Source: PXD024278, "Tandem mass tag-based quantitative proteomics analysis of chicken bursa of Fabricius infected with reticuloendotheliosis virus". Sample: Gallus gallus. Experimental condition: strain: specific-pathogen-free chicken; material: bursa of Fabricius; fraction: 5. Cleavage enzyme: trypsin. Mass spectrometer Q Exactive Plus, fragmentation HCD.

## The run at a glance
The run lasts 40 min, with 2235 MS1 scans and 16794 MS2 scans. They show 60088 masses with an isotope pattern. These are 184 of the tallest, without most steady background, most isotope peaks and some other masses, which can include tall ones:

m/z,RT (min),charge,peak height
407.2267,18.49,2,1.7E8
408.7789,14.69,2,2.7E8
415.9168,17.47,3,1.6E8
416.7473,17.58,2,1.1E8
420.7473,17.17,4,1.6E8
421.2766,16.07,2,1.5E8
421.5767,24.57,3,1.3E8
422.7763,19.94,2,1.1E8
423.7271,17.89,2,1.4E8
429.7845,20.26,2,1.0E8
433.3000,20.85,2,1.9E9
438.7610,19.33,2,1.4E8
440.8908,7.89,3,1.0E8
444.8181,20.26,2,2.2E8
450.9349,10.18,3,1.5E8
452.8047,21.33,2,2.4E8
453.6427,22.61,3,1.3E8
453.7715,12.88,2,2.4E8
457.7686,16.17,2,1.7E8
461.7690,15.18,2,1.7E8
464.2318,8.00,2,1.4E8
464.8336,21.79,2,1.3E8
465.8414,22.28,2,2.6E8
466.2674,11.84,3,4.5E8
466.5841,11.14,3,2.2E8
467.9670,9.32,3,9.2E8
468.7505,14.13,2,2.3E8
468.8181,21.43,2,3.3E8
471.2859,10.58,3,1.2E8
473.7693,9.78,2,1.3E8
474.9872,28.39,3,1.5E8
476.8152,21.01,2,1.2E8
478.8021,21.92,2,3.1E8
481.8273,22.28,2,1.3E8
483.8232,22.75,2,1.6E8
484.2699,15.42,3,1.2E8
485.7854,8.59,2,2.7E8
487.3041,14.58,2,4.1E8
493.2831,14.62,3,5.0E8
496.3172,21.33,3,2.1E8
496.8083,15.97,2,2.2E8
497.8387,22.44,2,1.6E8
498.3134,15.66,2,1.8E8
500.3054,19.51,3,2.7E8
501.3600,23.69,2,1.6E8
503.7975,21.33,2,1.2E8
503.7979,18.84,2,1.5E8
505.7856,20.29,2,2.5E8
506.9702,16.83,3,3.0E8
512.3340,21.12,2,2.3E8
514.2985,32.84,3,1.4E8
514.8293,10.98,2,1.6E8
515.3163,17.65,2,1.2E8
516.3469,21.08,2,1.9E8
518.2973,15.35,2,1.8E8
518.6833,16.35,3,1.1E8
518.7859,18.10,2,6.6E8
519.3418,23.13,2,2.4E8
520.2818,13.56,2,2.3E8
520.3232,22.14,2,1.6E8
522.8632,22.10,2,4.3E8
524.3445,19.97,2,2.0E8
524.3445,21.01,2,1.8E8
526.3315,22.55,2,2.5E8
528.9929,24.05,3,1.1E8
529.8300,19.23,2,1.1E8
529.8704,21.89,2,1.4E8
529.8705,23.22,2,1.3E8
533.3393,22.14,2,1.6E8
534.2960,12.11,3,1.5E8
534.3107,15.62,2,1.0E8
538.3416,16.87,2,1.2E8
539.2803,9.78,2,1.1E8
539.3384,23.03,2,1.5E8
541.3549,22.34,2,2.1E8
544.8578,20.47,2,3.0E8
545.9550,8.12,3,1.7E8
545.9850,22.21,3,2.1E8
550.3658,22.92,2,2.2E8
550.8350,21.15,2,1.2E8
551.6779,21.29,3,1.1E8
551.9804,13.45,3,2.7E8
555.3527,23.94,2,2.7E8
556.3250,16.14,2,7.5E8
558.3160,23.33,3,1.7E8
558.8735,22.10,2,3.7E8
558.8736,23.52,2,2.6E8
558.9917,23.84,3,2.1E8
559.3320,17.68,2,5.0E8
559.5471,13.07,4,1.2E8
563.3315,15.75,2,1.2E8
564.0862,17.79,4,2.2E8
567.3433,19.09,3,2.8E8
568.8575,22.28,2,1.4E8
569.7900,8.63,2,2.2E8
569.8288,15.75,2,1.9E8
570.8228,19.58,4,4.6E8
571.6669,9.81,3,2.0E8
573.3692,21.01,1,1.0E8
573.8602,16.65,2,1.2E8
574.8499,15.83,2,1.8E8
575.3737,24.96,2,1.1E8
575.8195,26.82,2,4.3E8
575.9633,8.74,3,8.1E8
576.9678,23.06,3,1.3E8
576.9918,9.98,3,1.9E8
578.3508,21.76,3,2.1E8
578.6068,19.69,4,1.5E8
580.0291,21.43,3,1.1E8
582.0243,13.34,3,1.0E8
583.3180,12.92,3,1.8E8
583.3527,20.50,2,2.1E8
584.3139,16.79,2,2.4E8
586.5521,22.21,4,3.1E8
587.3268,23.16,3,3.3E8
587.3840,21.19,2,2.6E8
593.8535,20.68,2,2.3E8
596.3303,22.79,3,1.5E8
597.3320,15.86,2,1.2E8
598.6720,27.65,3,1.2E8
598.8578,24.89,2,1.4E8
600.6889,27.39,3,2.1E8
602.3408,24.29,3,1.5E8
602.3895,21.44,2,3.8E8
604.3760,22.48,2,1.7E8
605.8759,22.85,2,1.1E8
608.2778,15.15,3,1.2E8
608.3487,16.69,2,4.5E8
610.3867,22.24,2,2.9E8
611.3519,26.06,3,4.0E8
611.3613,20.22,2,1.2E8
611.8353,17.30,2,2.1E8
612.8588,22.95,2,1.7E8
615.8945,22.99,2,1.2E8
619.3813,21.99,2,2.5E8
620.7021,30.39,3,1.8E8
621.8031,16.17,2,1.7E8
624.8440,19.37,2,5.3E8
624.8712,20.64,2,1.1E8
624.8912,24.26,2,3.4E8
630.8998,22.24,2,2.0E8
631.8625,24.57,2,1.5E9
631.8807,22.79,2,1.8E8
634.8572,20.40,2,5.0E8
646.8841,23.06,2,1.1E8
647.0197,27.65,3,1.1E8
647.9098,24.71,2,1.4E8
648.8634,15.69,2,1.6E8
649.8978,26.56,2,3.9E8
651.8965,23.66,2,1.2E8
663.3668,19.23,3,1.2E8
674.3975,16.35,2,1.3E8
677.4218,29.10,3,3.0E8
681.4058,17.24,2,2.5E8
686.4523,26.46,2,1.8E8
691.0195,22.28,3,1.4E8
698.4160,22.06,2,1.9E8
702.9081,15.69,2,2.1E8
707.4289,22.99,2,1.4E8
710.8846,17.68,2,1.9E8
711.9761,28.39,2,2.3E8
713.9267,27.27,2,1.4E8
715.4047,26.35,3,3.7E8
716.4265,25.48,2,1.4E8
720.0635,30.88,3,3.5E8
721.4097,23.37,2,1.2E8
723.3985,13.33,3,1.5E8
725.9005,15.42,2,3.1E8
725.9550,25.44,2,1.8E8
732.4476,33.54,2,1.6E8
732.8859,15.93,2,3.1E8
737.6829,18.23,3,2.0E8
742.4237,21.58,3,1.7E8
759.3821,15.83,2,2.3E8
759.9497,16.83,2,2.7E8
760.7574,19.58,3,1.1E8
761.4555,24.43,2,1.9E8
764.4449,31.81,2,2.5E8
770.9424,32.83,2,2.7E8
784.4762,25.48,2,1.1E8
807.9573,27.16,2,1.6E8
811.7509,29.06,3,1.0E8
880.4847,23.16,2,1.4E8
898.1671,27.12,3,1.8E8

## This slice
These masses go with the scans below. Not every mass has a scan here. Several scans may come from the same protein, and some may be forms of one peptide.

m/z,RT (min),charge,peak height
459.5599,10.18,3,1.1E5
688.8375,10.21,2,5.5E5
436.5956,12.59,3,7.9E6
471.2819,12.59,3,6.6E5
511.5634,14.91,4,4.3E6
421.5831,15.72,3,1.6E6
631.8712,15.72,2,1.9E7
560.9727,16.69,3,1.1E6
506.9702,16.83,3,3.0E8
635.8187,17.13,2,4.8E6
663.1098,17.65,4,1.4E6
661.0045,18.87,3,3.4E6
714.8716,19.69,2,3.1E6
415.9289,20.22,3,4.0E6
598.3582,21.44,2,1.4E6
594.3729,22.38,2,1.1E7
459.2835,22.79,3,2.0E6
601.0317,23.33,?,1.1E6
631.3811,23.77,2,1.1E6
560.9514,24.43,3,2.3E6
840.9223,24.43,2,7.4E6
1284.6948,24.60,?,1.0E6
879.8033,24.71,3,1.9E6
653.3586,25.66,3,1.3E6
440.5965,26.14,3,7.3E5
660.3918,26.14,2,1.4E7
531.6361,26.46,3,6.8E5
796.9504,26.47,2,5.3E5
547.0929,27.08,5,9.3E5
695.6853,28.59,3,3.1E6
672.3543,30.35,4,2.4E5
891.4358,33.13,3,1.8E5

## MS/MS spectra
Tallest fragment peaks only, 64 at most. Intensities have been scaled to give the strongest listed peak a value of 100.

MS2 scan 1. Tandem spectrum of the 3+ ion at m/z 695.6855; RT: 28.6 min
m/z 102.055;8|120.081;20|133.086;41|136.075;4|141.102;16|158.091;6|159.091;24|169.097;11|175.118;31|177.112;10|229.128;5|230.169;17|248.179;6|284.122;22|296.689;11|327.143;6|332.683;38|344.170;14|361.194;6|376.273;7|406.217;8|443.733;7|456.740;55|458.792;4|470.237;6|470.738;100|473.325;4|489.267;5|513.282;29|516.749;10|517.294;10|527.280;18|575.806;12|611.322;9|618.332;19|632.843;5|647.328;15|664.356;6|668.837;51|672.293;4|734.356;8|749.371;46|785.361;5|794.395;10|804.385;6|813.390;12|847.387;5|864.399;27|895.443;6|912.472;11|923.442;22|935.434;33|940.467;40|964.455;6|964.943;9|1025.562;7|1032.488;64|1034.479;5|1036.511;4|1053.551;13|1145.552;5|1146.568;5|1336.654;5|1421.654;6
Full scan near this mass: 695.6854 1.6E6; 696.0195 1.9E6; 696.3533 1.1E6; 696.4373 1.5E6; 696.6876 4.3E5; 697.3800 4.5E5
Labelled peaks:
m/z 175.12: y1
m/z 361.19: y2
m/z 618.33: y5
m/z 749.37: y6
m/z 864.40: y7
m/z 935.43: y8
m/z 1032.49: y9
m/z 516.75: y9++
m/z 664.36: b3
m/z 332.68: b3++
m/z 406.22: b4++
m/z 940.47: b5
m/z 470.74: b5++
m/z 1053.55: b6
m/z 527.28: b6++
m/z 575.81: b7++
m/z 611.32: b8++
m/z 1336.65: b9
m/z 668.84: b9++
m/z 734.36: b10++
m/z 813.39: b12++
m/z 158.09: y1-NH3
m/z 344.17: y2-NH3
m/z 647.33: b3-NH3
m/z 794.40: b4-NH3
m/z 923.44: b5-NH3
m/z 804.39: b12-H2O++
m/z 912.47: a5
m/z 1025.56: a6
m/z 141.10: int PA-CO
m/z 169.10: int PA
m/z 284.12: int PAD
m/z 102.06: immonium E
m/z 120.08: immonium F
m/z 136.08: immonium Y
m/z 159.09: immonium W
m/z 230.17: cleaved tag
Peptide: (+229.16)-YRDFEIPADMTGVWR [99%]

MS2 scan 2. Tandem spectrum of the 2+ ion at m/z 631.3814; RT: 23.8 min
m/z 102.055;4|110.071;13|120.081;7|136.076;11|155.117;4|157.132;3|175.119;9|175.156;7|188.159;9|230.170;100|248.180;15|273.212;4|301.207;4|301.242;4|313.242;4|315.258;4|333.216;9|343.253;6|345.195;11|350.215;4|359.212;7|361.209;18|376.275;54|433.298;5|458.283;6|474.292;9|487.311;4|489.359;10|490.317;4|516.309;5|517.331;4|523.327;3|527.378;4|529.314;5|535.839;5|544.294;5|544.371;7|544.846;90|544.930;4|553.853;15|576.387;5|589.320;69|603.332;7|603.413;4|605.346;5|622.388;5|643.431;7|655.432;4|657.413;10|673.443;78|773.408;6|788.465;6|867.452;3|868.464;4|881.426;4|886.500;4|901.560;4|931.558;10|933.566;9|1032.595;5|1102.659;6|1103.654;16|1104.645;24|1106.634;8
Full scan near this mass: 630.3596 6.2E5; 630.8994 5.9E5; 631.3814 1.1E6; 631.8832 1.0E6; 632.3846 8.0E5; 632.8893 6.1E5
Labelled peaks:
m/z 376.28: y1
m/z 489.36: y2
m/z 576.39: y3
m/z 673.44: y4
m/z 788.47: y5
m/z 901.56: y6
m/z 361.21: b1
m/z 474.29: b2
m/z 589.32: b3
m/z 773.41: b5
m/z 886.50: b6
m/z 655.43: y4-H2O
m/z 868.46: b6-H2O
m/z 333.22: a1
m/z 622.39: p-H2O++
m/z 230.17: cleaved tag
Peptide: (+229.16)-MLDPSIK(+229.16) [99%]

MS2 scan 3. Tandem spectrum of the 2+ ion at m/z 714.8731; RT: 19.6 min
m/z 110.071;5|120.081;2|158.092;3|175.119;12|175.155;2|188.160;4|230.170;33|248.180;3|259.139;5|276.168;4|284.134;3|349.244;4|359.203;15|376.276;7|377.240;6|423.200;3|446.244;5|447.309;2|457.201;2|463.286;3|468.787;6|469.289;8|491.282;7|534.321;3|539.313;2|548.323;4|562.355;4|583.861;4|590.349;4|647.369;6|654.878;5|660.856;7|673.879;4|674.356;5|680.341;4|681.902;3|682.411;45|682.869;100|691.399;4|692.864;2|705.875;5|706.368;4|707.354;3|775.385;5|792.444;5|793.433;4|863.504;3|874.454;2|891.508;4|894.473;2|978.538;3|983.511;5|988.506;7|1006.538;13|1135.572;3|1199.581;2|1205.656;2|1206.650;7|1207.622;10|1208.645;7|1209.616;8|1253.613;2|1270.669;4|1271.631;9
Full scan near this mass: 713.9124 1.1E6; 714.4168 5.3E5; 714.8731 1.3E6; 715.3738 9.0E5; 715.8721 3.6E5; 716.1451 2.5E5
Labelled peaks:
m/z 175.12: y1
m/z 276.17: y2
m/z 423.20: y3
m/z 377.24: b1
m/z 491.28: b2
m/z 590.35: b3
m/z 691.40: b4
m/z 792.44: b5
m/z 891.51: b6
m/z 1006.54: b7
m/z 158.09: y1-NH3
m/z 259.14: y2-NH3
m/z 359.20: y3-CH4SO
m/z 988.51: y9-CH4SO
m/z 1135.57: b8-H2O
m/z 349.24: a1
m/z 463.29: a2
m/z 562.36: a3
m/z 978.54: a7
m/z 682.87: p-CH4SO++
m/z 705.88: p-H2O++
m/z 120.08: immonium F
m/z 230.17: cleaved tag
Peptide: (+229.16)-FNVTTVDM(+15.99)TR [99%]

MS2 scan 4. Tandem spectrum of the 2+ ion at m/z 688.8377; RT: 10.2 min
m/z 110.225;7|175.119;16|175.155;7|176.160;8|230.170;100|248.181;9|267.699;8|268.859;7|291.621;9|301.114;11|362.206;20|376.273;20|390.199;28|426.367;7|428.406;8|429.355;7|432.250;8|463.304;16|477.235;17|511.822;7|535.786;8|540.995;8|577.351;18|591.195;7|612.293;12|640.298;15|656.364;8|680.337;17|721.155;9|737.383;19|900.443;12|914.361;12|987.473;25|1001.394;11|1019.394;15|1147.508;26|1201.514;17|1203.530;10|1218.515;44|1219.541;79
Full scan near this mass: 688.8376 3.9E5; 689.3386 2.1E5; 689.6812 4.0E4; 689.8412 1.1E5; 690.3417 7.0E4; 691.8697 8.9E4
Labelled peaks:
m/z 376.27: y1
m/z 463.30: y2
m/z 577.35: y3
m/z 737.38: y4
m/z 900.44: y5
m/z 987.47: y6
m/z 390.20: b1
m/z 477.24: b2
m/z 640.30: b3
m/z 914.36: b5
m/z 1001.39: b6
m/z 362.21: a1
m/z 612.29: a3
m/z 680.34: p-NH3++
m/z 230.17: cleaved tag
Peptide: (+229.16)-C(+57.02)SYC(+57.02)NSK(+229.16) [99%]

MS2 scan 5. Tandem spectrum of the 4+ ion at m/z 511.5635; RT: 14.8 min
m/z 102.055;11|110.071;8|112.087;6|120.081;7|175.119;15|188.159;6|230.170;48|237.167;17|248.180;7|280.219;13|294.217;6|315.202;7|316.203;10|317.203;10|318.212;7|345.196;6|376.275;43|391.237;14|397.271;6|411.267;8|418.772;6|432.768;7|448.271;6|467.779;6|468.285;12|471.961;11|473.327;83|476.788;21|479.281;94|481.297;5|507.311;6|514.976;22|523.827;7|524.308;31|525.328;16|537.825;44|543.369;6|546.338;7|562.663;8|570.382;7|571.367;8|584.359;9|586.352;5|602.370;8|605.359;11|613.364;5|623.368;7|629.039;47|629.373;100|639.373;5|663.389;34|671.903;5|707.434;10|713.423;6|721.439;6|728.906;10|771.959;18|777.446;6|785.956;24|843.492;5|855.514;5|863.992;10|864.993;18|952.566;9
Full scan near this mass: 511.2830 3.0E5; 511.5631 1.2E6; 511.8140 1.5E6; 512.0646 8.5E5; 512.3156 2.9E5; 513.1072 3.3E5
Labelled peaks:
m/z 376.28: y1
m/z 473.33: y2
m/z 237.17: y2++
m/z 602.37: y3
m/z 855.51: y6
m/z 952.57: y7
m/z 476.79: y7++
m/z 728.91: y11++
m/z 294.22: b1++
m/z 411.27: b3++
m/z 468.29: b4++
m/z 546.34: b5++
m/z 671.90: b8++
m/z 448.27: b8+++
m/z 721.44: b9++
m/z 481.30: b9+++
m/z 785.96: b10++
m/z 524.31: b10+++
m/z 584.36: y3-H2O
m/z 467.78: y7-H2O++
m/z 537.83: b5-NH3++
m/z 586.35: b6-NH3++
m/z 663.39: b8-NH3++
m/z 777.45: b10-NH3++
m/z 507.31: p-NH3++++
m/z 102.06: immonium E
m/z 112.09: immonium R-NH3
m/z 120.08: immonium F
m/z 230.17: cleaved tag
Peptide: (+229.16)-K(+229.16)SFNRPPGVEPK(+229.16) [99%]

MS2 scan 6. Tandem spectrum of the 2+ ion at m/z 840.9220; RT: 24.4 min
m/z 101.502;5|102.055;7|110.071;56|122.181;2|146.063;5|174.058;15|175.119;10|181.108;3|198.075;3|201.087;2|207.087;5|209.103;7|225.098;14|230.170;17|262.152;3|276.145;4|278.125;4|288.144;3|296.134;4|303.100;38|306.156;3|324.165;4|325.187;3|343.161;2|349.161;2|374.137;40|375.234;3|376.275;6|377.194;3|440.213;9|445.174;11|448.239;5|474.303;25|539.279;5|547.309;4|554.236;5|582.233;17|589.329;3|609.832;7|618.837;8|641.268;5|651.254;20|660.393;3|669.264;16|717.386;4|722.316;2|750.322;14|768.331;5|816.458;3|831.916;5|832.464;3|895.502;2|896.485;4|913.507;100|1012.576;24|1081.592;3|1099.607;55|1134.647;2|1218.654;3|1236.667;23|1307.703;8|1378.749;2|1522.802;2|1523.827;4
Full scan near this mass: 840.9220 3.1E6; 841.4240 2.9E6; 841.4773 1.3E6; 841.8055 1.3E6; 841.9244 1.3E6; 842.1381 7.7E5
Labelled peaks:
m/z 175.12: y1
m/z 262.15: y2
m/z 375.23: y3
m/z 474.30: y4
m/z 589.33: y5
m/z 717.39: y6
m/z 816.46: y7
m/z 913.51: y8
m/z 1012.58: y9
m/z 1099.61: y10
m/z 1236.67: y11
m/z 618.84: y11++
m/z 1307.70: y12
m/z 1378.75: y13
m/z 174.06: b1
m/z 303.10: b2
m/z 374.14: b3
m/z 445.17: b4
m/z 582.23: b5
m/z 669.26: b6
m/z 768.33: b7
m/z 895.50: y8-H2O
m/z 896.49: y8-NH3
m/z 1081.59: y10-H2O
m/z 1218.65: y11-H2O
m/z 609.83: y11-H2O++
m/z 651.25: b6-H2O
m/z 750.32: b7-H2O
m/z 146.06: a1
m/z 554.24: a5
m/z 641.27: a6
m/z 831.92: p-H2O++
m/z 181.11: int AH-CO
m/z 201.09: int EA
m/z 207.09: int HS-H2O
m/z 209.10: int AH
m/z 225.10: int HS
m/z 278.13: int AHS-H2O
m/z 296.13: int AHS
m/z 306.16: int HSV-H2O
m/z 324.17: int HSV
m/z 325.19: int PVQ
m/z 343.16: int VQD
m/z 440.21: int PVQD
m/z 539.28: int PVQDV
m/z 102.06: immonium E
m/z 110.07: immonium H
Peptide: (+42.01)-MEAAHSVPVQDVLSR [99%]

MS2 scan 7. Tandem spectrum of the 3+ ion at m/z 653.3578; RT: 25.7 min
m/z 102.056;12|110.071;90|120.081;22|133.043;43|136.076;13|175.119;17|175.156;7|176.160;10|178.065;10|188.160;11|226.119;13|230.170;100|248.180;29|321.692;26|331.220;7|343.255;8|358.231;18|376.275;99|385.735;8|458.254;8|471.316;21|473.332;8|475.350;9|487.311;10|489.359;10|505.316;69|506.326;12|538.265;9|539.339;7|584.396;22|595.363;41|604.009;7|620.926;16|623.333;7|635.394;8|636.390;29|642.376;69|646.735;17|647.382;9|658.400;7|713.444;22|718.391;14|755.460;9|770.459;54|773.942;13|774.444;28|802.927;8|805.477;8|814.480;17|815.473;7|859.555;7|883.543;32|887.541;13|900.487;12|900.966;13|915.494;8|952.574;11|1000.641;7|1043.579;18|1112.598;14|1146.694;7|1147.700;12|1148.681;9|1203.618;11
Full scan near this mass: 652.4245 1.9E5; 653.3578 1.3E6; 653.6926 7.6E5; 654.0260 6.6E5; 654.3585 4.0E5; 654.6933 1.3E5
Labelled peaks:
m/z 376.28: y1
m/z 505.32: y2
m/z 642.38: y3
m/z 321.69: y3++
m/z 755.46: y4
m/z 915.49: y5
m/z 458.25: y5++
m/z 538.27: y6++
m/z 358.23: b1
m/z 471.32: b2
m/z 584.40: b3
m/z 713.44: b4
m/z 770.46: b5
m/z 883.54: b6
m/z 1043.58: b7
m/z 1203.62: b8
m/z 487.31: y2-H2O
m/z 102.06: immonium E
m/z 110.07: immonium H
m/z 133.04: immonium C(cam)
m/z 230.17: cleaved tag
Peptide: (+229.16)-QILEGLC(+57.02)C(+57.02)LHEK(+229.16) [99%]

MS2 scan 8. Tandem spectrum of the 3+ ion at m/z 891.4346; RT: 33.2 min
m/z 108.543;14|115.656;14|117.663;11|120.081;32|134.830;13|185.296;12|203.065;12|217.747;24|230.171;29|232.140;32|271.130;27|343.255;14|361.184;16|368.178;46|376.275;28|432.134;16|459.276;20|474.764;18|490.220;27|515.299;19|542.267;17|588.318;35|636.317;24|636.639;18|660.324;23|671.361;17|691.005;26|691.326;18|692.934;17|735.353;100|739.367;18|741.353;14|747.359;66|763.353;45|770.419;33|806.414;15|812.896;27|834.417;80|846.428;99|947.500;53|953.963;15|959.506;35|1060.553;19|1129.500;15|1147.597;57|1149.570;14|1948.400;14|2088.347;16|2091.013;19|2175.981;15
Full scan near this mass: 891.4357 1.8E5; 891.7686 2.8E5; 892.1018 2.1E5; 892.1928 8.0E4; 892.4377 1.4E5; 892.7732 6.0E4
Labelled peaks:
m/z 232.14: y2
m/z 361.18: y3
m/z 490.22: y4
m/z 660.32: y6
m/z 747.36: y7
m/z 846.43: y8
m/z 959.51: y9
m/z 1060.55: y10
m/z 1147.60: y11
m/z 459.28: b3
m/z 588.32: b4
m/z 735.35: b5
m/z 834.42: b6
m/z 947.50: b7
m/z 1149.57: b9
m/z 770.42: b6-CH4SO
m/z 203.07: int SD
m/z 432.13: int SDDN
m/z 120.08: immonium F
m/z 230.17: cleaved tag
Peptide: (+229.16)-SAAEM(+15.99)VLSDDNFSTIVSAVEEGR [99%]

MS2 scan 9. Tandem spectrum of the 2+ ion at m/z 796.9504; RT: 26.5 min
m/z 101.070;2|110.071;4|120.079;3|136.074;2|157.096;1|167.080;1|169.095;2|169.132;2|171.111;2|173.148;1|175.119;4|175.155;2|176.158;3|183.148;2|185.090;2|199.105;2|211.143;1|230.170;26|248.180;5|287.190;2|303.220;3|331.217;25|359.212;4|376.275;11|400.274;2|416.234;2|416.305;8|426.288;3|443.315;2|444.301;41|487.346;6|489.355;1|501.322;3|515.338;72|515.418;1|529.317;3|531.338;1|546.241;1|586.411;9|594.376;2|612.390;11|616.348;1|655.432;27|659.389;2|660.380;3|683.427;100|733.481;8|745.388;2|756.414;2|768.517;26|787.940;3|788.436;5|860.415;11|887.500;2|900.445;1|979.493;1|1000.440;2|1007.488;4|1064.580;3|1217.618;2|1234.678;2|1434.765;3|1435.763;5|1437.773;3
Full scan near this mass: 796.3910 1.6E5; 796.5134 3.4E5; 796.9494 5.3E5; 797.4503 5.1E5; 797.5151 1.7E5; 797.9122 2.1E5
Labelled peaks:
m/z 376.28: y1
m/z 489.36: y2
m/z 586.41: y3
m/z 733.48: y4
m/z 1064.58: y7
m/z 1234.68: y9
m/z 359.21: b1
m/z 416.23: b2
m/z 529.32: b3
m/z 616.35: b4
m/z 745.39: b5
m/z 860.42: b6
m/z 1007.49: b7
m/z 1217.62: b9
m/z 331.22: a1
m/z 501.32: a3
m/z 979.49: a7
m/z 787.94: p-H2O++
m/z 788.44: p-NH3++
m/z 120.08: immonium F
m/z 230.17: cleaved tag
Peptide: (+229.16)-EGISEDFPIK(+229.16) [99%]

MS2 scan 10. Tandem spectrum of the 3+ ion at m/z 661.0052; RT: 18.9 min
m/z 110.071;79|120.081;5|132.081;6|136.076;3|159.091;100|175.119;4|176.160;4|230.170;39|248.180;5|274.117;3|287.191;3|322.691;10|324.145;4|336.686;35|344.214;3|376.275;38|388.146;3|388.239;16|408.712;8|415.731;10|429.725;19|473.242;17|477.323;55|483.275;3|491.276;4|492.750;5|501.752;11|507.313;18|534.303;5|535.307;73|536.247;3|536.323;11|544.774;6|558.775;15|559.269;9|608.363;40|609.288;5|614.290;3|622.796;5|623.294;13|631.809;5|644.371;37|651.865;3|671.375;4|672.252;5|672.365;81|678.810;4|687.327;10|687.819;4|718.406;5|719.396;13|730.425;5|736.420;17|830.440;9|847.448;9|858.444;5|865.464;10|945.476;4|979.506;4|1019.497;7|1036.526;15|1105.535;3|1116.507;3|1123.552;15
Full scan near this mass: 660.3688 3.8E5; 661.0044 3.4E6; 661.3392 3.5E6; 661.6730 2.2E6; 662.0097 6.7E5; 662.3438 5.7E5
Labelled peaks:
m/z 376.28: y1
m/z 477.32: y2
m/z 608.36: y3
m/z 736.42: y4
m/z 865.46: y5
m/z 979.51: y6
m/z 1036.53: y7
m/z 1123.55: y8
m/z 287.19: b1
m/z 388.24: b2
m/z 535.31: b3
m/z 672.37: b4
m/z 336.69: b4++
m/z 858.44: b5
m/z 429.73: b5++
m/z 945.48: b6
m/z 473.24: b6++
m/z 501.75: b7++
m/z 558.78: b8++
m/z 623.29: b9++
m/z 687.33: b10++
m/z 718.41: y4-H2O
m/z 719.40: y4-NH3
m/z 847.45: y5-H2O
m/z 1019.50: y7-NH3
m/z 492.75: b7-H2O++
m/z 614.29: b9-H2O++
m/z 678.81: b10-NH3++
m/z 507.31: a3
m/z 644.37: a4
m/z 274.12: int WS
m/z 324.15: int HW
m/z 388.15: int SGNE
m/z 110.07: immonium H
m/z 120.08: immonium F
m/z 159.09: immonium W
m/z 230.17: cleaved tag
Peptide: (+229.16)-GTFHWSGNEQMTK(+229.16) [99%]

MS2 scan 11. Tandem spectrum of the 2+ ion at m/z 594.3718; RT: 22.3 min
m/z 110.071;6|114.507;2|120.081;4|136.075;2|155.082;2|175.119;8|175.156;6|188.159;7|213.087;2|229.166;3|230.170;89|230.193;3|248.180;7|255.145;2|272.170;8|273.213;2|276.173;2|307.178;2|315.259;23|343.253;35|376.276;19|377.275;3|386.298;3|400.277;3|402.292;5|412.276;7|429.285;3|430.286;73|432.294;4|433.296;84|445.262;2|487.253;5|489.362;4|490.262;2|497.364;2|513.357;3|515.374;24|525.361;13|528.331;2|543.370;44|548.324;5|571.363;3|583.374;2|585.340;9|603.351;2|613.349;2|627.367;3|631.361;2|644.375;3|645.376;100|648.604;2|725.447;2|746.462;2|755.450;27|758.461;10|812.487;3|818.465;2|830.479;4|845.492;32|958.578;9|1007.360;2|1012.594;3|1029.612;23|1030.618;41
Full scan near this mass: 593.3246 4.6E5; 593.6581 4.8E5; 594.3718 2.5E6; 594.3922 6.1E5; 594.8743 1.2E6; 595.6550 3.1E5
Labelled peaks:
m/z 376.28: y1
m/z 433.30: y2
m/z 548.32: y3
m/z 645.38: y4
m/z 758.46: y5
m/z 845.49: y6
m/z 343.25: b1
m/z 430.29: b2
m/z 543.37: b3
m/z 755.45: b5
m/z 627.37: y4-H2O
m/z 412.28: b2-H2O
m/z 525.36: b3-H2O
m/z 315.26: a1
m/z 402.29: a2
m/z 515.37: a3
m/z 213.09: int PD
m/z 230.17: cleaved tag
Peptide: (+229.16)-LSIPDGK(+229.16) [95%]

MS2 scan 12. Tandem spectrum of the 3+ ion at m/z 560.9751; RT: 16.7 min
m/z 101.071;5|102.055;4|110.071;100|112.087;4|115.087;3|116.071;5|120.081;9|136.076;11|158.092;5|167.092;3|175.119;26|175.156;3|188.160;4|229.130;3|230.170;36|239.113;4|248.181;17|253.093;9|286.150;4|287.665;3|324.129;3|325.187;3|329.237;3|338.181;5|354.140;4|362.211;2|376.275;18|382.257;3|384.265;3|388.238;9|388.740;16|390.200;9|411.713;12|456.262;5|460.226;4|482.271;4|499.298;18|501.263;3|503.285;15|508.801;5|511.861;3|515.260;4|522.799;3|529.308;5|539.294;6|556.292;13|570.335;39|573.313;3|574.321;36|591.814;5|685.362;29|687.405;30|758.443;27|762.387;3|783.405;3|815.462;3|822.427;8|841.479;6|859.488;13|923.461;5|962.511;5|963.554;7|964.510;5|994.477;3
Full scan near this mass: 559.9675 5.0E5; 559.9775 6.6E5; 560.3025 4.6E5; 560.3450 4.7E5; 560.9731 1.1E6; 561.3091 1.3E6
Labelled peaks:
m/z 175.12: y1
m/z 499.30: y4
m/z 570.34: y5
m/z 685.36: y6
m/z 822.43: y7
m/z 411.71: y7++
m/z 923.46: y8
m/z 390.20: b1
m/z 503.29: b2
m/z 574.32: b3
m/z 687.41: b4
m/z 758.44: b5
m/z 859.49: b6
m/z 556.29: b8++
m/z 591.81: b9++
m/z 158.09: y1-NH3
m/z 286.15: y2-NH3
m/z 482.27: y4-NH3
m/z 841.48: b6-H2O
m/z 239.11: int TH
m/z 253.09: int HD
m/z 324.13: int HDA
m/z 325.19: int PVQ
m/z 354.14: int THD
m/z 101.07: immonium Q
m/z 110.07: immonium H
m/z 112.09: immonium R-NH3
m/z 230.17: cleaved tag
Peptide: (+229.16)-C(+57.02)LALATHDAPVQR [99%]

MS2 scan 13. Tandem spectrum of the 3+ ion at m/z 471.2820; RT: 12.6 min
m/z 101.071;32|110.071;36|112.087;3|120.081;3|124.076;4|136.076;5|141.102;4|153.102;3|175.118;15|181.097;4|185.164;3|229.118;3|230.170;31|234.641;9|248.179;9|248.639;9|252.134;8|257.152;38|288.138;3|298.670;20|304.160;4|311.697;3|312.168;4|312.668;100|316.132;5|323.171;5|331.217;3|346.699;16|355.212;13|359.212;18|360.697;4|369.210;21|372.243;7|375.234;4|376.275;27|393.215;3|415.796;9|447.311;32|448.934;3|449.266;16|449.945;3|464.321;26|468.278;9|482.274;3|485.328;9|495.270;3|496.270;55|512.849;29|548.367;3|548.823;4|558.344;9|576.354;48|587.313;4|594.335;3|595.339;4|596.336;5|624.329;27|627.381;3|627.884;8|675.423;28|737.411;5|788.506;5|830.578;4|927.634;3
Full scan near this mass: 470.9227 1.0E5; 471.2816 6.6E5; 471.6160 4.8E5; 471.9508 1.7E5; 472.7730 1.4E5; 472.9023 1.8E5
Labelled peaks:
m/z 376.28: y1
m/z 447.31: y2
m/z 576.35: y3
m/z 675.42: y4
m/z 788.51: y5
m/z 359.21: b1
m/z 496.27: b2
m/z 248.64: b2++
m/z 624.33: b3
m/z 312.67: b3++
m/z 737.41: b4
m/z 369.21: b4++
m/z 558.34: y3-H2O
m/z 360.70: b4-NH3++
m/z 331.22: a1
m/z 468.28: a2
m/z 596.34: a3
m/z 229.12: int VE
m/z 101.07: immonium Q
m/z 110.07: immonium H
m/z 230.17: cleaved tag
Peptide: (+229.16)-EHQLVEAK(+229.16) [99%]

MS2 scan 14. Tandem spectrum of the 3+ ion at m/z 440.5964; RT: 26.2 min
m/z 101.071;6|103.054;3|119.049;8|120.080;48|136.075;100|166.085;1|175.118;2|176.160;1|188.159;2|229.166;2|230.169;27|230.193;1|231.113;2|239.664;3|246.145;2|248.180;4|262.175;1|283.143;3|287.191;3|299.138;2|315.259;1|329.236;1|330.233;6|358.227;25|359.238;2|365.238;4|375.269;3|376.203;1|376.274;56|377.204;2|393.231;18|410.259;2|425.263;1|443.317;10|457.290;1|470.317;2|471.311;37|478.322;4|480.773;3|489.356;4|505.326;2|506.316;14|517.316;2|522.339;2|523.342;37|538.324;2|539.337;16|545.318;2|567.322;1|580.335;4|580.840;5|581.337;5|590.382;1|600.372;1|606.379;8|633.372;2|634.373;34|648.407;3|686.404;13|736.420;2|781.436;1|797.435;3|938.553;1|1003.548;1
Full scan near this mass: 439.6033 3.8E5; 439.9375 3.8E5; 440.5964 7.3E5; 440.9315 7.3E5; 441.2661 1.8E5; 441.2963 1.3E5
Labelled peaks:
m/z 376.27: y1
m/z 523.34: y2
m/z 262.18: y2++
m/z 686.40: y3
m/z 287.19: b1
m/z 358.23: b2
m/z 471.31: b3
m/z 634.37: b4
m/z 797.44: b5
m/z 506.32: y2-NH3
m/z 330.23: a2
m/z 443.32: a3
m/z 606.38: a4
m/z 120.08: immonium F
m/z 136.08: immonium Y
m/z 230.17: cleaved tag
Peptide: (+229.16)-GAIYYFK(+229.16) [99%]

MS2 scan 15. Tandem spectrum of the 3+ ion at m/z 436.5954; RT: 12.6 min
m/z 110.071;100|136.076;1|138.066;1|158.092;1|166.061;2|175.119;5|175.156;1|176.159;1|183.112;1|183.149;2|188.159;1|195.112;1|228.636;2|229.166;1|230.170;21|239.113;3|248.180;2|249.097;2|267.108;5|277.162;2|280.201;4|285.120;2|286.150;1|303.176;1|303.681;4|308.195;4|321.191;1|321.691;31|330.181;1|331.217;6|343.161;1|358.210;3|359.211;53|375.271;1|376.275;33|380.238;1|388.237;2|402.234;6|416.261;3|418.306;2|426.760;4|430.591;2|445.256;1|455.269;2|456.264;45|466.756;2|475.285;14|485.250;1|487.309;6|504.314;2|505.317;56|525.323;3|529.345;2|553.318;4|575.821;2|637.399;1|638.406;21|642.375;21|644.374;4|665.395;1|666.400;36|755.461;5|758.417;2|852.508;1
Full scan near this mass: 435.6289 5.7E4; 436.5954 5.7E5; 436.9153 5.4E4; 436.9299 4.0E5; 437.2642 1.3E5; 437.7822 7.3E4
Labelled peaks:
m/z 376.28: y1
m/z 505.32: y2
m/z 642.38: y3
m/z 321.69: y3++
m/z 755.46: y4
m/z 852.51: y5
m/z 426.76: y5++
m/z 475.29: y6++
m/z 359.21: b1
m/z 456.26: b2
m/z 553.32: b3
m/z 666.40: b4
m/z 402.23: b5++
m/z 466.76: b6++
m/z 487.31: y2-H2O
m/z 331.22: a1
m/z 525.32: a3
m/z 638.41: a4
m/z 430.59: p-H2O+++
m/z 195.11: int PP
m/z 239.11: int HE-CO
m/z 249.10: int HE-H2O
m/z 267.11: int HE
m/z 308.20: int PPL
m/z 445.26: int PPLH
m/z 110.07: immonium H
m/z 230.17: cleaved tag
Peptide: (+229.16)-EPPLHEK(+229.16) [99%]

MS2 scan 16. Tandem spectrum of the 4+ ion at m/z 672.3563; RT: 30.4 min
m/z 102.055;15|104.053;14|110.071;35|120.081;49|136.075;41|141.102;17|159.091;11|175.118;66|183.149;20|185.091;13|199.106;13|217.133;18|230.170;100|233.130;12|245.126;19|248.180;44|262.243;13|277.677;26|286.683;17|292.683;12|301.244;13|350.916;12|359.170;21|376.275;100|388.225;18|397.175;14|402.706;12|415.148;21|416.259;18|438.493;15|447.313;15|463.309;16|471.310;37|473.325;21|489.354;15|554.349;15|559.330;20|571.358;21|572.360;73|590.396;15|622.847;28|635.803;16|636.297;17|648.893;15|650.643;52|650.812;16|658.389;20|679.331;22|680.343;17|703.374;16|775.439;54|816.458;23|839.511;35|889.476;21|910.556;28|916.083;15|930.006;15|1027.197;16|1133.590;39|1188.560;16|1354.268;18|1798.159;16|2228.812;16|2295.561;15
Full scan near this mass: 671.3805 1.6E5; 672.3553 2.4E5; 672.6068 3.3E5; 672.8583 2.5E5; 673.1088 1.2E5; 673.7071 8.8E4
Labelled peaks:
m/z 175.12: y1
m/z 416.26: y3
m/z 775.44: y6
m/z 388.23: y6++
m/z 889.48: y7
m/z 1133.59: y9
m/z 471.31: b2
m/z 572.36: b3
m/z 839.51: b6
m/z 910.56: b7
m/z 554.35: b3-H2O
m/z 359.17: int PFN
m/z 120.08: immonium F
m/z 136.08: immonium Y
m/z 230.17: cleaved tag
Peptide: (+229.16)-LQTPIGAPSDDQTPFNPYVLQR [90%]

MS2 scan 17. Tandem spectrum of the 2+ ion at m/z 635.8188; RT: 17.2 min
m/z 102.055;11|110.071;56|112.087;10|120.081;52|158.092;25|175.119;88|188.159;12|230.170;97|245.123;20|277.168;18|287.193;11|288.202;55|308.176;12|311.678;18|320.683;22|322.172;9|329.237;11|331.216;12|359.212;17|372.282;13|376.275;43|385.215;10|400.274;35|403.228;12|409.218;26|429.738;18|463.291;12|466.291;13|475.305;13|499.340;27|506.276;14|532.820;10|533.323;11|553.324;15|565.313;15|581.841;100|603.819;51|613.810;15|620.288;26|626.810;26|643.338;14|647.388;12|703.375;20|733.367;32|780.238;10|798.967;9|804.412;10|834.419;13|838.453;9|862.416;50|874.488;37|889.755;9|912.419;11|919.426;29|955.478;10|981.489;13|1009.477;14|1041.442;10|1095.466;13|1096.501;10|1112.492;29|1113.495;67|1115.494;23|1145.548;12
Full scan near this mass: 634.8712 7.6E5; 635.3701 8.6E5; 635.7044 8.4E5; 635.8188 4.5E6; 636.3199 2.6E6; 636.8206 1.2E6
Labelled peaks:
m/z 175.12: y1
m/z 409.22: y3
m/z 912.42: y7
m/z 359.21: b1
m/z 620.29: b3
m/z 733.37: b4
m/z 862.42: b5
m/z 1009.48: b6
m/z 1096.50: b7
m/z 158.09: y1-NH3
m/z 245.12: y2-NH3
m/z 331.22: a1
m/z 834.42: a5
m/z 981.49: a6
m/z 626.81: p-H2O++
m/z 102.06: immonium E
m/z 112.09: immonium R-NH3
m/z 120.08: immonium F
m/z 230.17: cleaved tag
Peptide: (+229.16)-EC(+57.02)TLEFSR [65%]

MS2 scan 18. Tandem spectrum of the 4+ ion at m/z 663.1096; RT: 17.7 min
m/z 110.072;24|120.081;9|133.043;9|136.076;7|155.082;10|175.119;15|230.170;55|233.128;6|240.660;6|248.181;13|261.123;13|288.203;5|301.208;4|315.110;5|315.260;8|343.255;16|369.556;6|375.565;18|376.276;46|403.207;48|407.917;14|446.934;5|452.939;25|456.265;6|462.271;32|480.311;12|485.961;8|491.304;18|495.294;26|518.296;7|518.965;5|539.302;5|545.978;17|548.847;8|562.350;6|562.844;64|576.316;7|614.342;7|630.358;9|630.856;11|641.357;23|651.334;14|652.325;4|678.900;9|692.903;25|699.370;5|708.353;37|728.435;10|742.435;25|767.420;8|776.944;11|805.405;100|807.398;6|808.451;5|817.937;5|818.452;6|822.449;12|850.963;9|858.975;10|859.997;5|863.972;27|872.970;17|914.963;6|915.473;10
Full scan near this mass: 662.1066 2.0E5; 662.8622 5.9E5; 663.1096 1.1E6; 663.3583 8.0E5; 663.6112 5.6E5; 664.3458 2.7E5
Labelled peaks:
m/z 376.28: y1
m/z 491.30: y2
m/z 651.33: y3
m/z 708.35: y4
m/z 805.41: y5
m/z 403.21: y5++
m/z 343.26: b1
m/z 480.31: b2
m/z 240.66: b2++
m/z 767.42: b5
m/z 562.84: b6++
m/z 375.57: b6+++
m/z 407.92: b7+++
m/z 692.90: b8++
m/z 462.27: b8+++
m/z 742.44: b9++
m/z 495.29: b9+++
m/z 822.45: b10++
m/z 872.97: b11++
m/z 863.97: b11-H2O++
m/z 315.26: a1
m/z 155.08: int PG
m/z 233.13: int PY-CO
m/z 261.12: int PY
m/z 315.11: int PGC(+57.02)
m/z 110.07: immonium H
m/z 133.04: immonium C(cam)
m/z 136.08: immonium Y
m/z 230.17: cleaved tag
Peptide: (+229.16)-IHTGEK(+229.16)PYVC(+57.02)TVPGC(+57.02)DK(+229.16) picked at isotope +1 [99%]

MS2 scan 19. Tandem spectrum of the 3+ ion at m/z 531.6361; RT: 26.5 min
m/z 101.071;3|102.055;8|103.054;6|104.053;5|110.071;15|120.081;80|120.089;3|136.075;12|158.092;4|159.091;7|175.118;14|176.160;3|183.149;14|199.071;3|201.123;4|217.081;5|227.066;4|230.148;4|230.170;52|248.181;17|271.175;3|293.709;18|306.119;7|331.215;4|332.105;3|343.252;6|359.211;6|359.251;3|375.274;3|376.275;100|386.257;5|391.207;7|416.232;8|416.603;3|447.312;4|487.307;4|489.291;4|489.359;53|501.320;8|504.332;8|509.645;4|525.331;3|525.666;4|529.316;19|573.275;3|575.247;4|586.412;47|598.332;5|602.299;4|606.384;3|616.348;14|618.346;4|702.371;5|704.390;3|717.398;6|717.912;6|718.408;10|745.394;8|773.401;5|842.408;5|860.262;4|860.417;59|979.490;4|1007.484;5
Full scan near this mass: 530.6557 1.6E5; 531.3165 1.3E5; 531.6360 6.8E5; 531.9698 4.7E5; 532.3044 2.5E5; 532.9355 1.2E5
Same neutral mass as scan 9, at another charge and at about the same time. Shared peaks include scan 9's b3, b4, b5, b6, b7, y1, y2 and y3.
Labelled peaks:
m/z 376.28: y1
m/z 489.36: y2
m/z 586.41: y3
m/z 293.71: y3++
m/z 359.21: b1
m/z 416.23: b2
m/z 529.32: b3
m/z 616.35: b4
m/z 745.39: b5
m/z 860.42: b6
m/z 1007.48: b7
m/z 359.25: y1-NH3
m/z 598.33: b4-H2O
m/z 842.41: b6-H2O
m/z 331.22: a1
m/z 501.32: a3
m/z 717.40: a5
m/z 979.49: a7
m/z 199.07: int SE-H2O
m/z 201.12: int IS
m/z 217.08: int SE
m/z 332.11: int SED
m/z 102.06: immonium E
m/z 120.08: immonium F
m/z 230.17: cleaved tag
Peptide: (+229.16)-EGISEDFPIK(+229.16) [99%]

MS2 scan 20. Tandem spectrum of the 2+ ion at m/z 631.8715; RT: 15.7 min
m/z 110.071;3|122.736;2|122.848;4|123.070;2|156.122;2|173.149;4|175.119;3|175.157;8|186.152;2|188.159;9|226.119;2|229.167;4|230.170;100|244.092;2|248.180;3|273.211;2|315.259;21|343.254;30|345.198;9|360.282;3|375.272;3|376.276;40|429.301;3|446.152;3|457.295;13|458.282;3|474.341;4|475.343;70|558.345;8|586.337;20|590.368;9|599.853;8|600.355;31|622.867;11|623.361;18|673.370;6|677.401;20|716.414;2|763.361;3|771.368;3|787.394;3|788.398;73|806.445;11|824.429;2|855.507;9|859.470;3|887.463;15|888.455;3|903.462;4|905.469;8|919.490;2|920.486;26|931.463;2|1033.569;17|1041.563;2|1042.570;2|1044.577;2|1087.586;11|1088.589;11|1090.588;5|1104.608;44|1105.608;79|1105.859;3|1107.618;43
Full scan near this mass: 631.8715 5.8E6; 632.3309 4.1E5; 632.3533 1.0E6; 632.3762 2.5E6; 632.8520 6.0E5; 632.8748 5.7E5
Labelled peaks:
m/z 376.28: y1
m/z 475.34: y2
m/z 590.37: y3
m/z 677.40: y4
m/z 806.45: y5
m/z 920.49: y6
m/z 343.25: b1
m/z 457.30: b2
m/z 586.34: b3
m/z 673.37: b4
m/z 788.40: b5
m/z 887.46: b6
m/z 903.46: y6-NH3
m/z 771.37: b5-NH3
m/z 315.26: a1
m/z 429.30: a2
m/z 558.35: a3
m/z 859.47: a6
m/z 622.87: p-H2O++
m/z 623.36: p-NH3++
m/z 244.09: int NE
m/z 446.15: int NESD
m/z 230.17: cleaved tag
Peptide: (+229.16)-LNESDVK(+229.16) [99%]

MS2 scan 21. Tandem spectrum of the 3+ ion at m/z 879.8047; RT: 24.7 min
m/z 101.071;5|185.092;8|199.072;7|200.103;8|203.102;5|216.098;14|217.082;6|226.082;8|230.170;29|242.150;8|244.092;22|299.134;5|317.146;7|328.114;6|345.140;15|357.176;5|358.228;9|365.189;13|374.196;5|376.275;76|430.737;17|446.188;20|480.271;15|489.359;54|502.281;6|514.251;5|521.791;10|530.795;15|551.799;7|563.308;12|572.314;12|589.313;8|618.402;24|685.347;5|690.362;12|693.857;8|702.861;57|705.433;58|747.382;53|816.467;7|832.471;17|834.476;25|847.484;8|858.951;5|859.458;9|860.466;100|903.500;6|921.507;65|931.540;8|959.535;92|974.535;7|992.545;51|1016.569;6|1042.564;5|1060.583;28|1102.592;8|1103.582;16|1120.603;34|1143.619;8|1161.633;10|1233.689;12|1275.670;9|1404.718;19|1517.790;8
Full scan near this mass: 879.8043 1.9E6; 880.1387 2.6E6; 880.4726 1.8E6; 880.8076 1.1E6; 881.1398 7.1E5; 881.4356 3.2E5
Labelled peaks:
m/z 376.28: y1
m/z 489.36: y2
m/z 618.40: y3
m/z 705.43: y4
m/z 834.48: y5
m/z 921.51: y6
m/z 992.55: y7
m/z 1120.60: y8
m/z 1233.69: y9
m/z 358.23: b1
m/z 502.28: b3
m/z 589.31: b4
m/z 690.36: b5
m/z 747.38: b6
m/z 860.47: b7
m/z 959.54: b8
m/z 1060.58: b9
m/z 1161.63: b10
m/z 1275.67: b11
m/z 1404.72: b12
m/z 1517.79: b13
m/z 816.47: y5-H2O
m/z 903.50: y6-H2O
m/z 1102.59: y8-H2O
m/z 1103.58: y8-NH3
m/z 551.80: y8-H2O++
m/z 1042.56: b9-H2O
m/z 1143.62: b10-H2O
m/z 832.47: a7
m/z 931.54: a8
m/z 185.09: int TT-H2O
m/z 199.07: int SE-H2O
m/z 200.10: int QA
m/z 203.10: int TT
m/z 216.10: int TN
m/z 217.08: int SE
m/z 226.08: int NE-H2O
m/z 242.15: int IQ
m/z 244.09: int NE
m/z 299.13: int TTN-H2O
m/z 317.15: int TTN
m/z 345.14: int TNE
m/z 357.18: int NEI
m/z 446.19: int TTNE
m/z 101.07: immonium Q
m/z 230.17: cleaved tag
Peptide: (+229.16)-QGSSTGLVTTNEIQASESELK(+229.16) [99%]

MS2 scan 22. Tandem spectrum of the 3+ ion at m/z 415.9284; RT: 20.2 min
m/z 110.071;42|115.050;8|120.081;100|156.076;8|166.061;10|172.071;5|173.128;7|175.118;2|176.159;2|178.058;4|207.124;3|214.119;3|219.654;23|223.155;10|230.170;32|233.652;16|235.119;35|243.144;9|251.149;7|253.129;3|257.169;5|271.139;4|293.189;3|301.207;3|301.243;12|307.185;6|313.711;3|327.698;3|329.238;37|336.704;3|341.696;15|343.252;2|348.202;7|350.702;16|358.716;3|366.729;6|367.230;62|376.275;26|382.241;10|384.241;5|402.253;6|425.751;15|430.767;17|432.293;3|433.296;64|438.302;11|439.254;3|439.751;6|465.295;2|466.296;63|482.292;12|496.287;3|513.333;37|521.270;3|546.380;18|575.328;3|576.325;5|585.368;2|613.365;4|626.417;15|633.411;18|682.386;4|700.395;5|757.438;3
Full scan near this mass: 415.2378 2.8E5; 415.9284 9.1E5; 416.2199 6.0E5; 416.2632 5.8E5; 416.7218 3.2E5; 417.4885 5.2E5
Labelled peaks:
m/z 376.28: y1
m/z 433.30: y2
m/z 546.38: y3
m/z 633.41: y4
m/z 329.24: b1
m/z 466.30: b2
m/z 233.65: b2++
m/z 613.37: b3
m/z 307.19: b3++
m/z 700.40: b4
m/z 350.70: b4++
m/z 682.39: b4-H2O
m/z 341.70: b4-H2O++
m/z 301.24: a1
m/z 438.30: a2
m/z 585.37: a3
m/z 110.07: immonium H
m/z 120.08: immonium F
m/z 230.17: cleaved tag
Peptide: (+229.16)-VHFSIGK(+229.16) [99%]

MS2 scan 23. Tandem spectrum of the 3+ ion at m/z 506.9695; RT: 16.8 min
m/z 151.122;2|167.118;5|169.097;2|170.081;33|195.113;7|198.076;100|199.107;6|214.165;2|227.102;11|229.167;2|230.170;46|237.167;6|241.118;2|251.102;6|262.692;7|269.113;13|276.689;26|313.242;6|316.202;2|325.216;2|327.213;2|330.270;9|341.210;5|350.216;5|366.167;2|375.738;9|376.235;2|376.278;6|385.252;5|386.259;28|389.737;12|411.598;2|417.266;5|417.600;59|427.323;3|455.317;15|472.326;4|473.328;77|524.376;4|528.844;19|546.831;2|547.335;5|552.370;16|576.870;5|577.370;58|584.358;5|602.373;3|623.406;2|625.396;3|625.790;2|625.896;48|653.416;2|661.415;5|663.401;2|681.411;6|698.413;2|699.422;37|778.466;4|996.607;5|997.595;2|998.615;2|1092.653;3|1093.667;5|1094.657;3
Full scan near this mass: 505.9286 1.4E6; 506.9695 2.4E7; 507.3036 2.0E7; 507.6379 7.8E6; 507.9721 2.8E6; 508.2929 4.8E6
Labelled peaks: -
Peptide: not identified

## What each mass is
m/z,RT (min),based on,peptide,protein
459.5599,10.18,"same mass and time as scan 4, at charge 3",(+229.16)-C(+57.02)SYC(+57.02)NSK(+229.16),LIMA1
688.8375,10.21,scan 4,(+229.16)-C(+57.02)SYC(+57.02)NSK(+229.16),LIMA1
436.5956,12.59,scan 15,(+229.16)-EPPLHEK(+229.16),MYCBP2
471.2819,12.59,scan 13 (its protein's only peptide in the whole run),(+229.16)-EHQLVEAK(+229.16),PDE4DIP (rests on one peptide)
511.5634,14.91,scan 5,(+229.16)-K(+229.16)SFNRPPGVEPK(+229.16),SYK
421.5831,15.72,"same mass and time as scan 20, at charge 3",(+229.16)-LNESDVK(+229.16),ATP-citrate synthase (Q5F3V2)
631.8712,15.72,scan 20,(+229.16)-LNESDVK(+229.16),ATP-citrate synthase (Q5F3V2)
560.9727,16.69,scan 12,(+229.16)-C(+57.02)LALATHDAPVQR,ATP2A3
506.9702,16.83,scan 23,no label,-
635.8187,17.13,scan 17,(+229.16)-EC(+57.02)TLEFSR (uncertain),"ATP2A3, if the peptide is right"
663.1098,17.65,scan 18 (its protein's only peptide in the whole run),(+229.16)-IHTGEK(+229.16)PYVC(+57.02)TVPGC(+57.02)DK(+229.16) picked at isotope +1,ZNF143 (rests on one peptide)
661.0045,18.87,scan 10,(+229.16)-GTFHWSGNEQMTK(+229.16),MAT2B
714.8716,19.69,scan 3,(+229.16)-FNVTTVDM(+15.99)TR,Chloride intracellular channel protein (Q5ZKI1)
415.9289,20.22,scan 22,(+229.16)-VHFSIGK(+229.16),MYCBP2
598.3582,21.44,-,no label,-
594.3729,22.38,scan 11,(+229.16)-LSIPDGK(+229.16),SYK
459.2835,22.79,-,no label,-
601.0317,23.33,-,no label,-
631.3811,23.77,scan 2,(+229.16)-MLDPSIK(+229.16),MAT2B
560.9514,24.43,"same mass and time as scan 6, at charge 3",(+42.01)-MEAAHSVPVQDVLSR,ATP2A3
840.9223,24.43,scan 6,(+42.01)-MEAAHSVPVQDVLSR,ATP2A3
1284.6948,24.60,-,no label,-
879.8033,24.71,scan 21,(+229.16)-QGSSTGLVTTNEIQASESELK(+229.16),LIMA1
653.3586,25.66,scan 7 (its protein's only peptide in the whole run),(+229.16)-QILEGLC(+57.02)C(+57.02)LHEK(+229.16),STK17B (rests on one peptide)
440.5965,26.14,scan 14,(+229.16)-GAIYYFK(+229.16),ATP2A3 (or a close relative)
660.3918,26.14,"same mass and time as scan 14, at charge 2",(+229.16)-GAIYYFK(+229.16),ATP2A3 (or a close relative)
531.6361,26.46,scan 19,(+229.16)-EGISEDFPIK(+229.16),MYCBP2
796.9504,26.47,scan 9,(+229.16)-EGISEDFPIK(+229.16),MYCBP2
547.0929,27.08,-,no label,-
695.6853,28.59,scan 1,(+229.16)-YRDFEIPADMTGVWR,Chloride intracellular channel protein (Q5ZKI1)
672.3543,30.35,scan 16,(+229.16)-LQTPIGAPSDDQTPFNPYVLQR,SYK
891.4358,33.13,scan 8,(+229.16)-SAAEM(+15.99)VLSDDNFSTIVSAVEEGR,ATP2A3

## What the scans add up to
- Scans 1 and 3: 2 peptides of Chloride intracellular channel protein (RCJMB04_10k5, Q5ZKI1). These scans cover residues 44-53 and 197-211 of its 244 residues.
- Scans 2 and 10: 2 peptides of Methionine adenosyltransferase 2 subunit beta (MAT2B, A0A8V0Y736). These scans cover residues 265-284 of its 360 residues.
- Scans 4 and 21: 2 peptides of LIM domain and actin binding 1 (LIMA1, A0A8V0ZRF8). These scans cover residues 285-305 and 425-431 of its 764 residues.
- Scans 5, 11 and 16: 3 peptides of Tyrosine-protein kinase SYK (SYK, F1N9Y5). These scans cover residues 104-115, 225-231 and 282-303 of its 613 residues.
- Scans 6, 8, 12 and 14: 4 peptides of Sarcoplasmic/endoplasmic reticulum calcium ATPase 3 (ATP2A3, Q9YGL9). These scans cover residues 1-15, 291-297, 561-573 and 729-751 of its 999 residues. 1 of the peptides could also come from a close relative. Scan 17 may belong here too.
- Scans 9, 15, 19 and 22: 3 peptides of E3 ubiquitin-protein ligase MYCBP2 (MYCBP2, A0A8V0X3S6). These scans cover residues 3015-3021, 3173-3179 and 3428-3437 of its 4726 residues.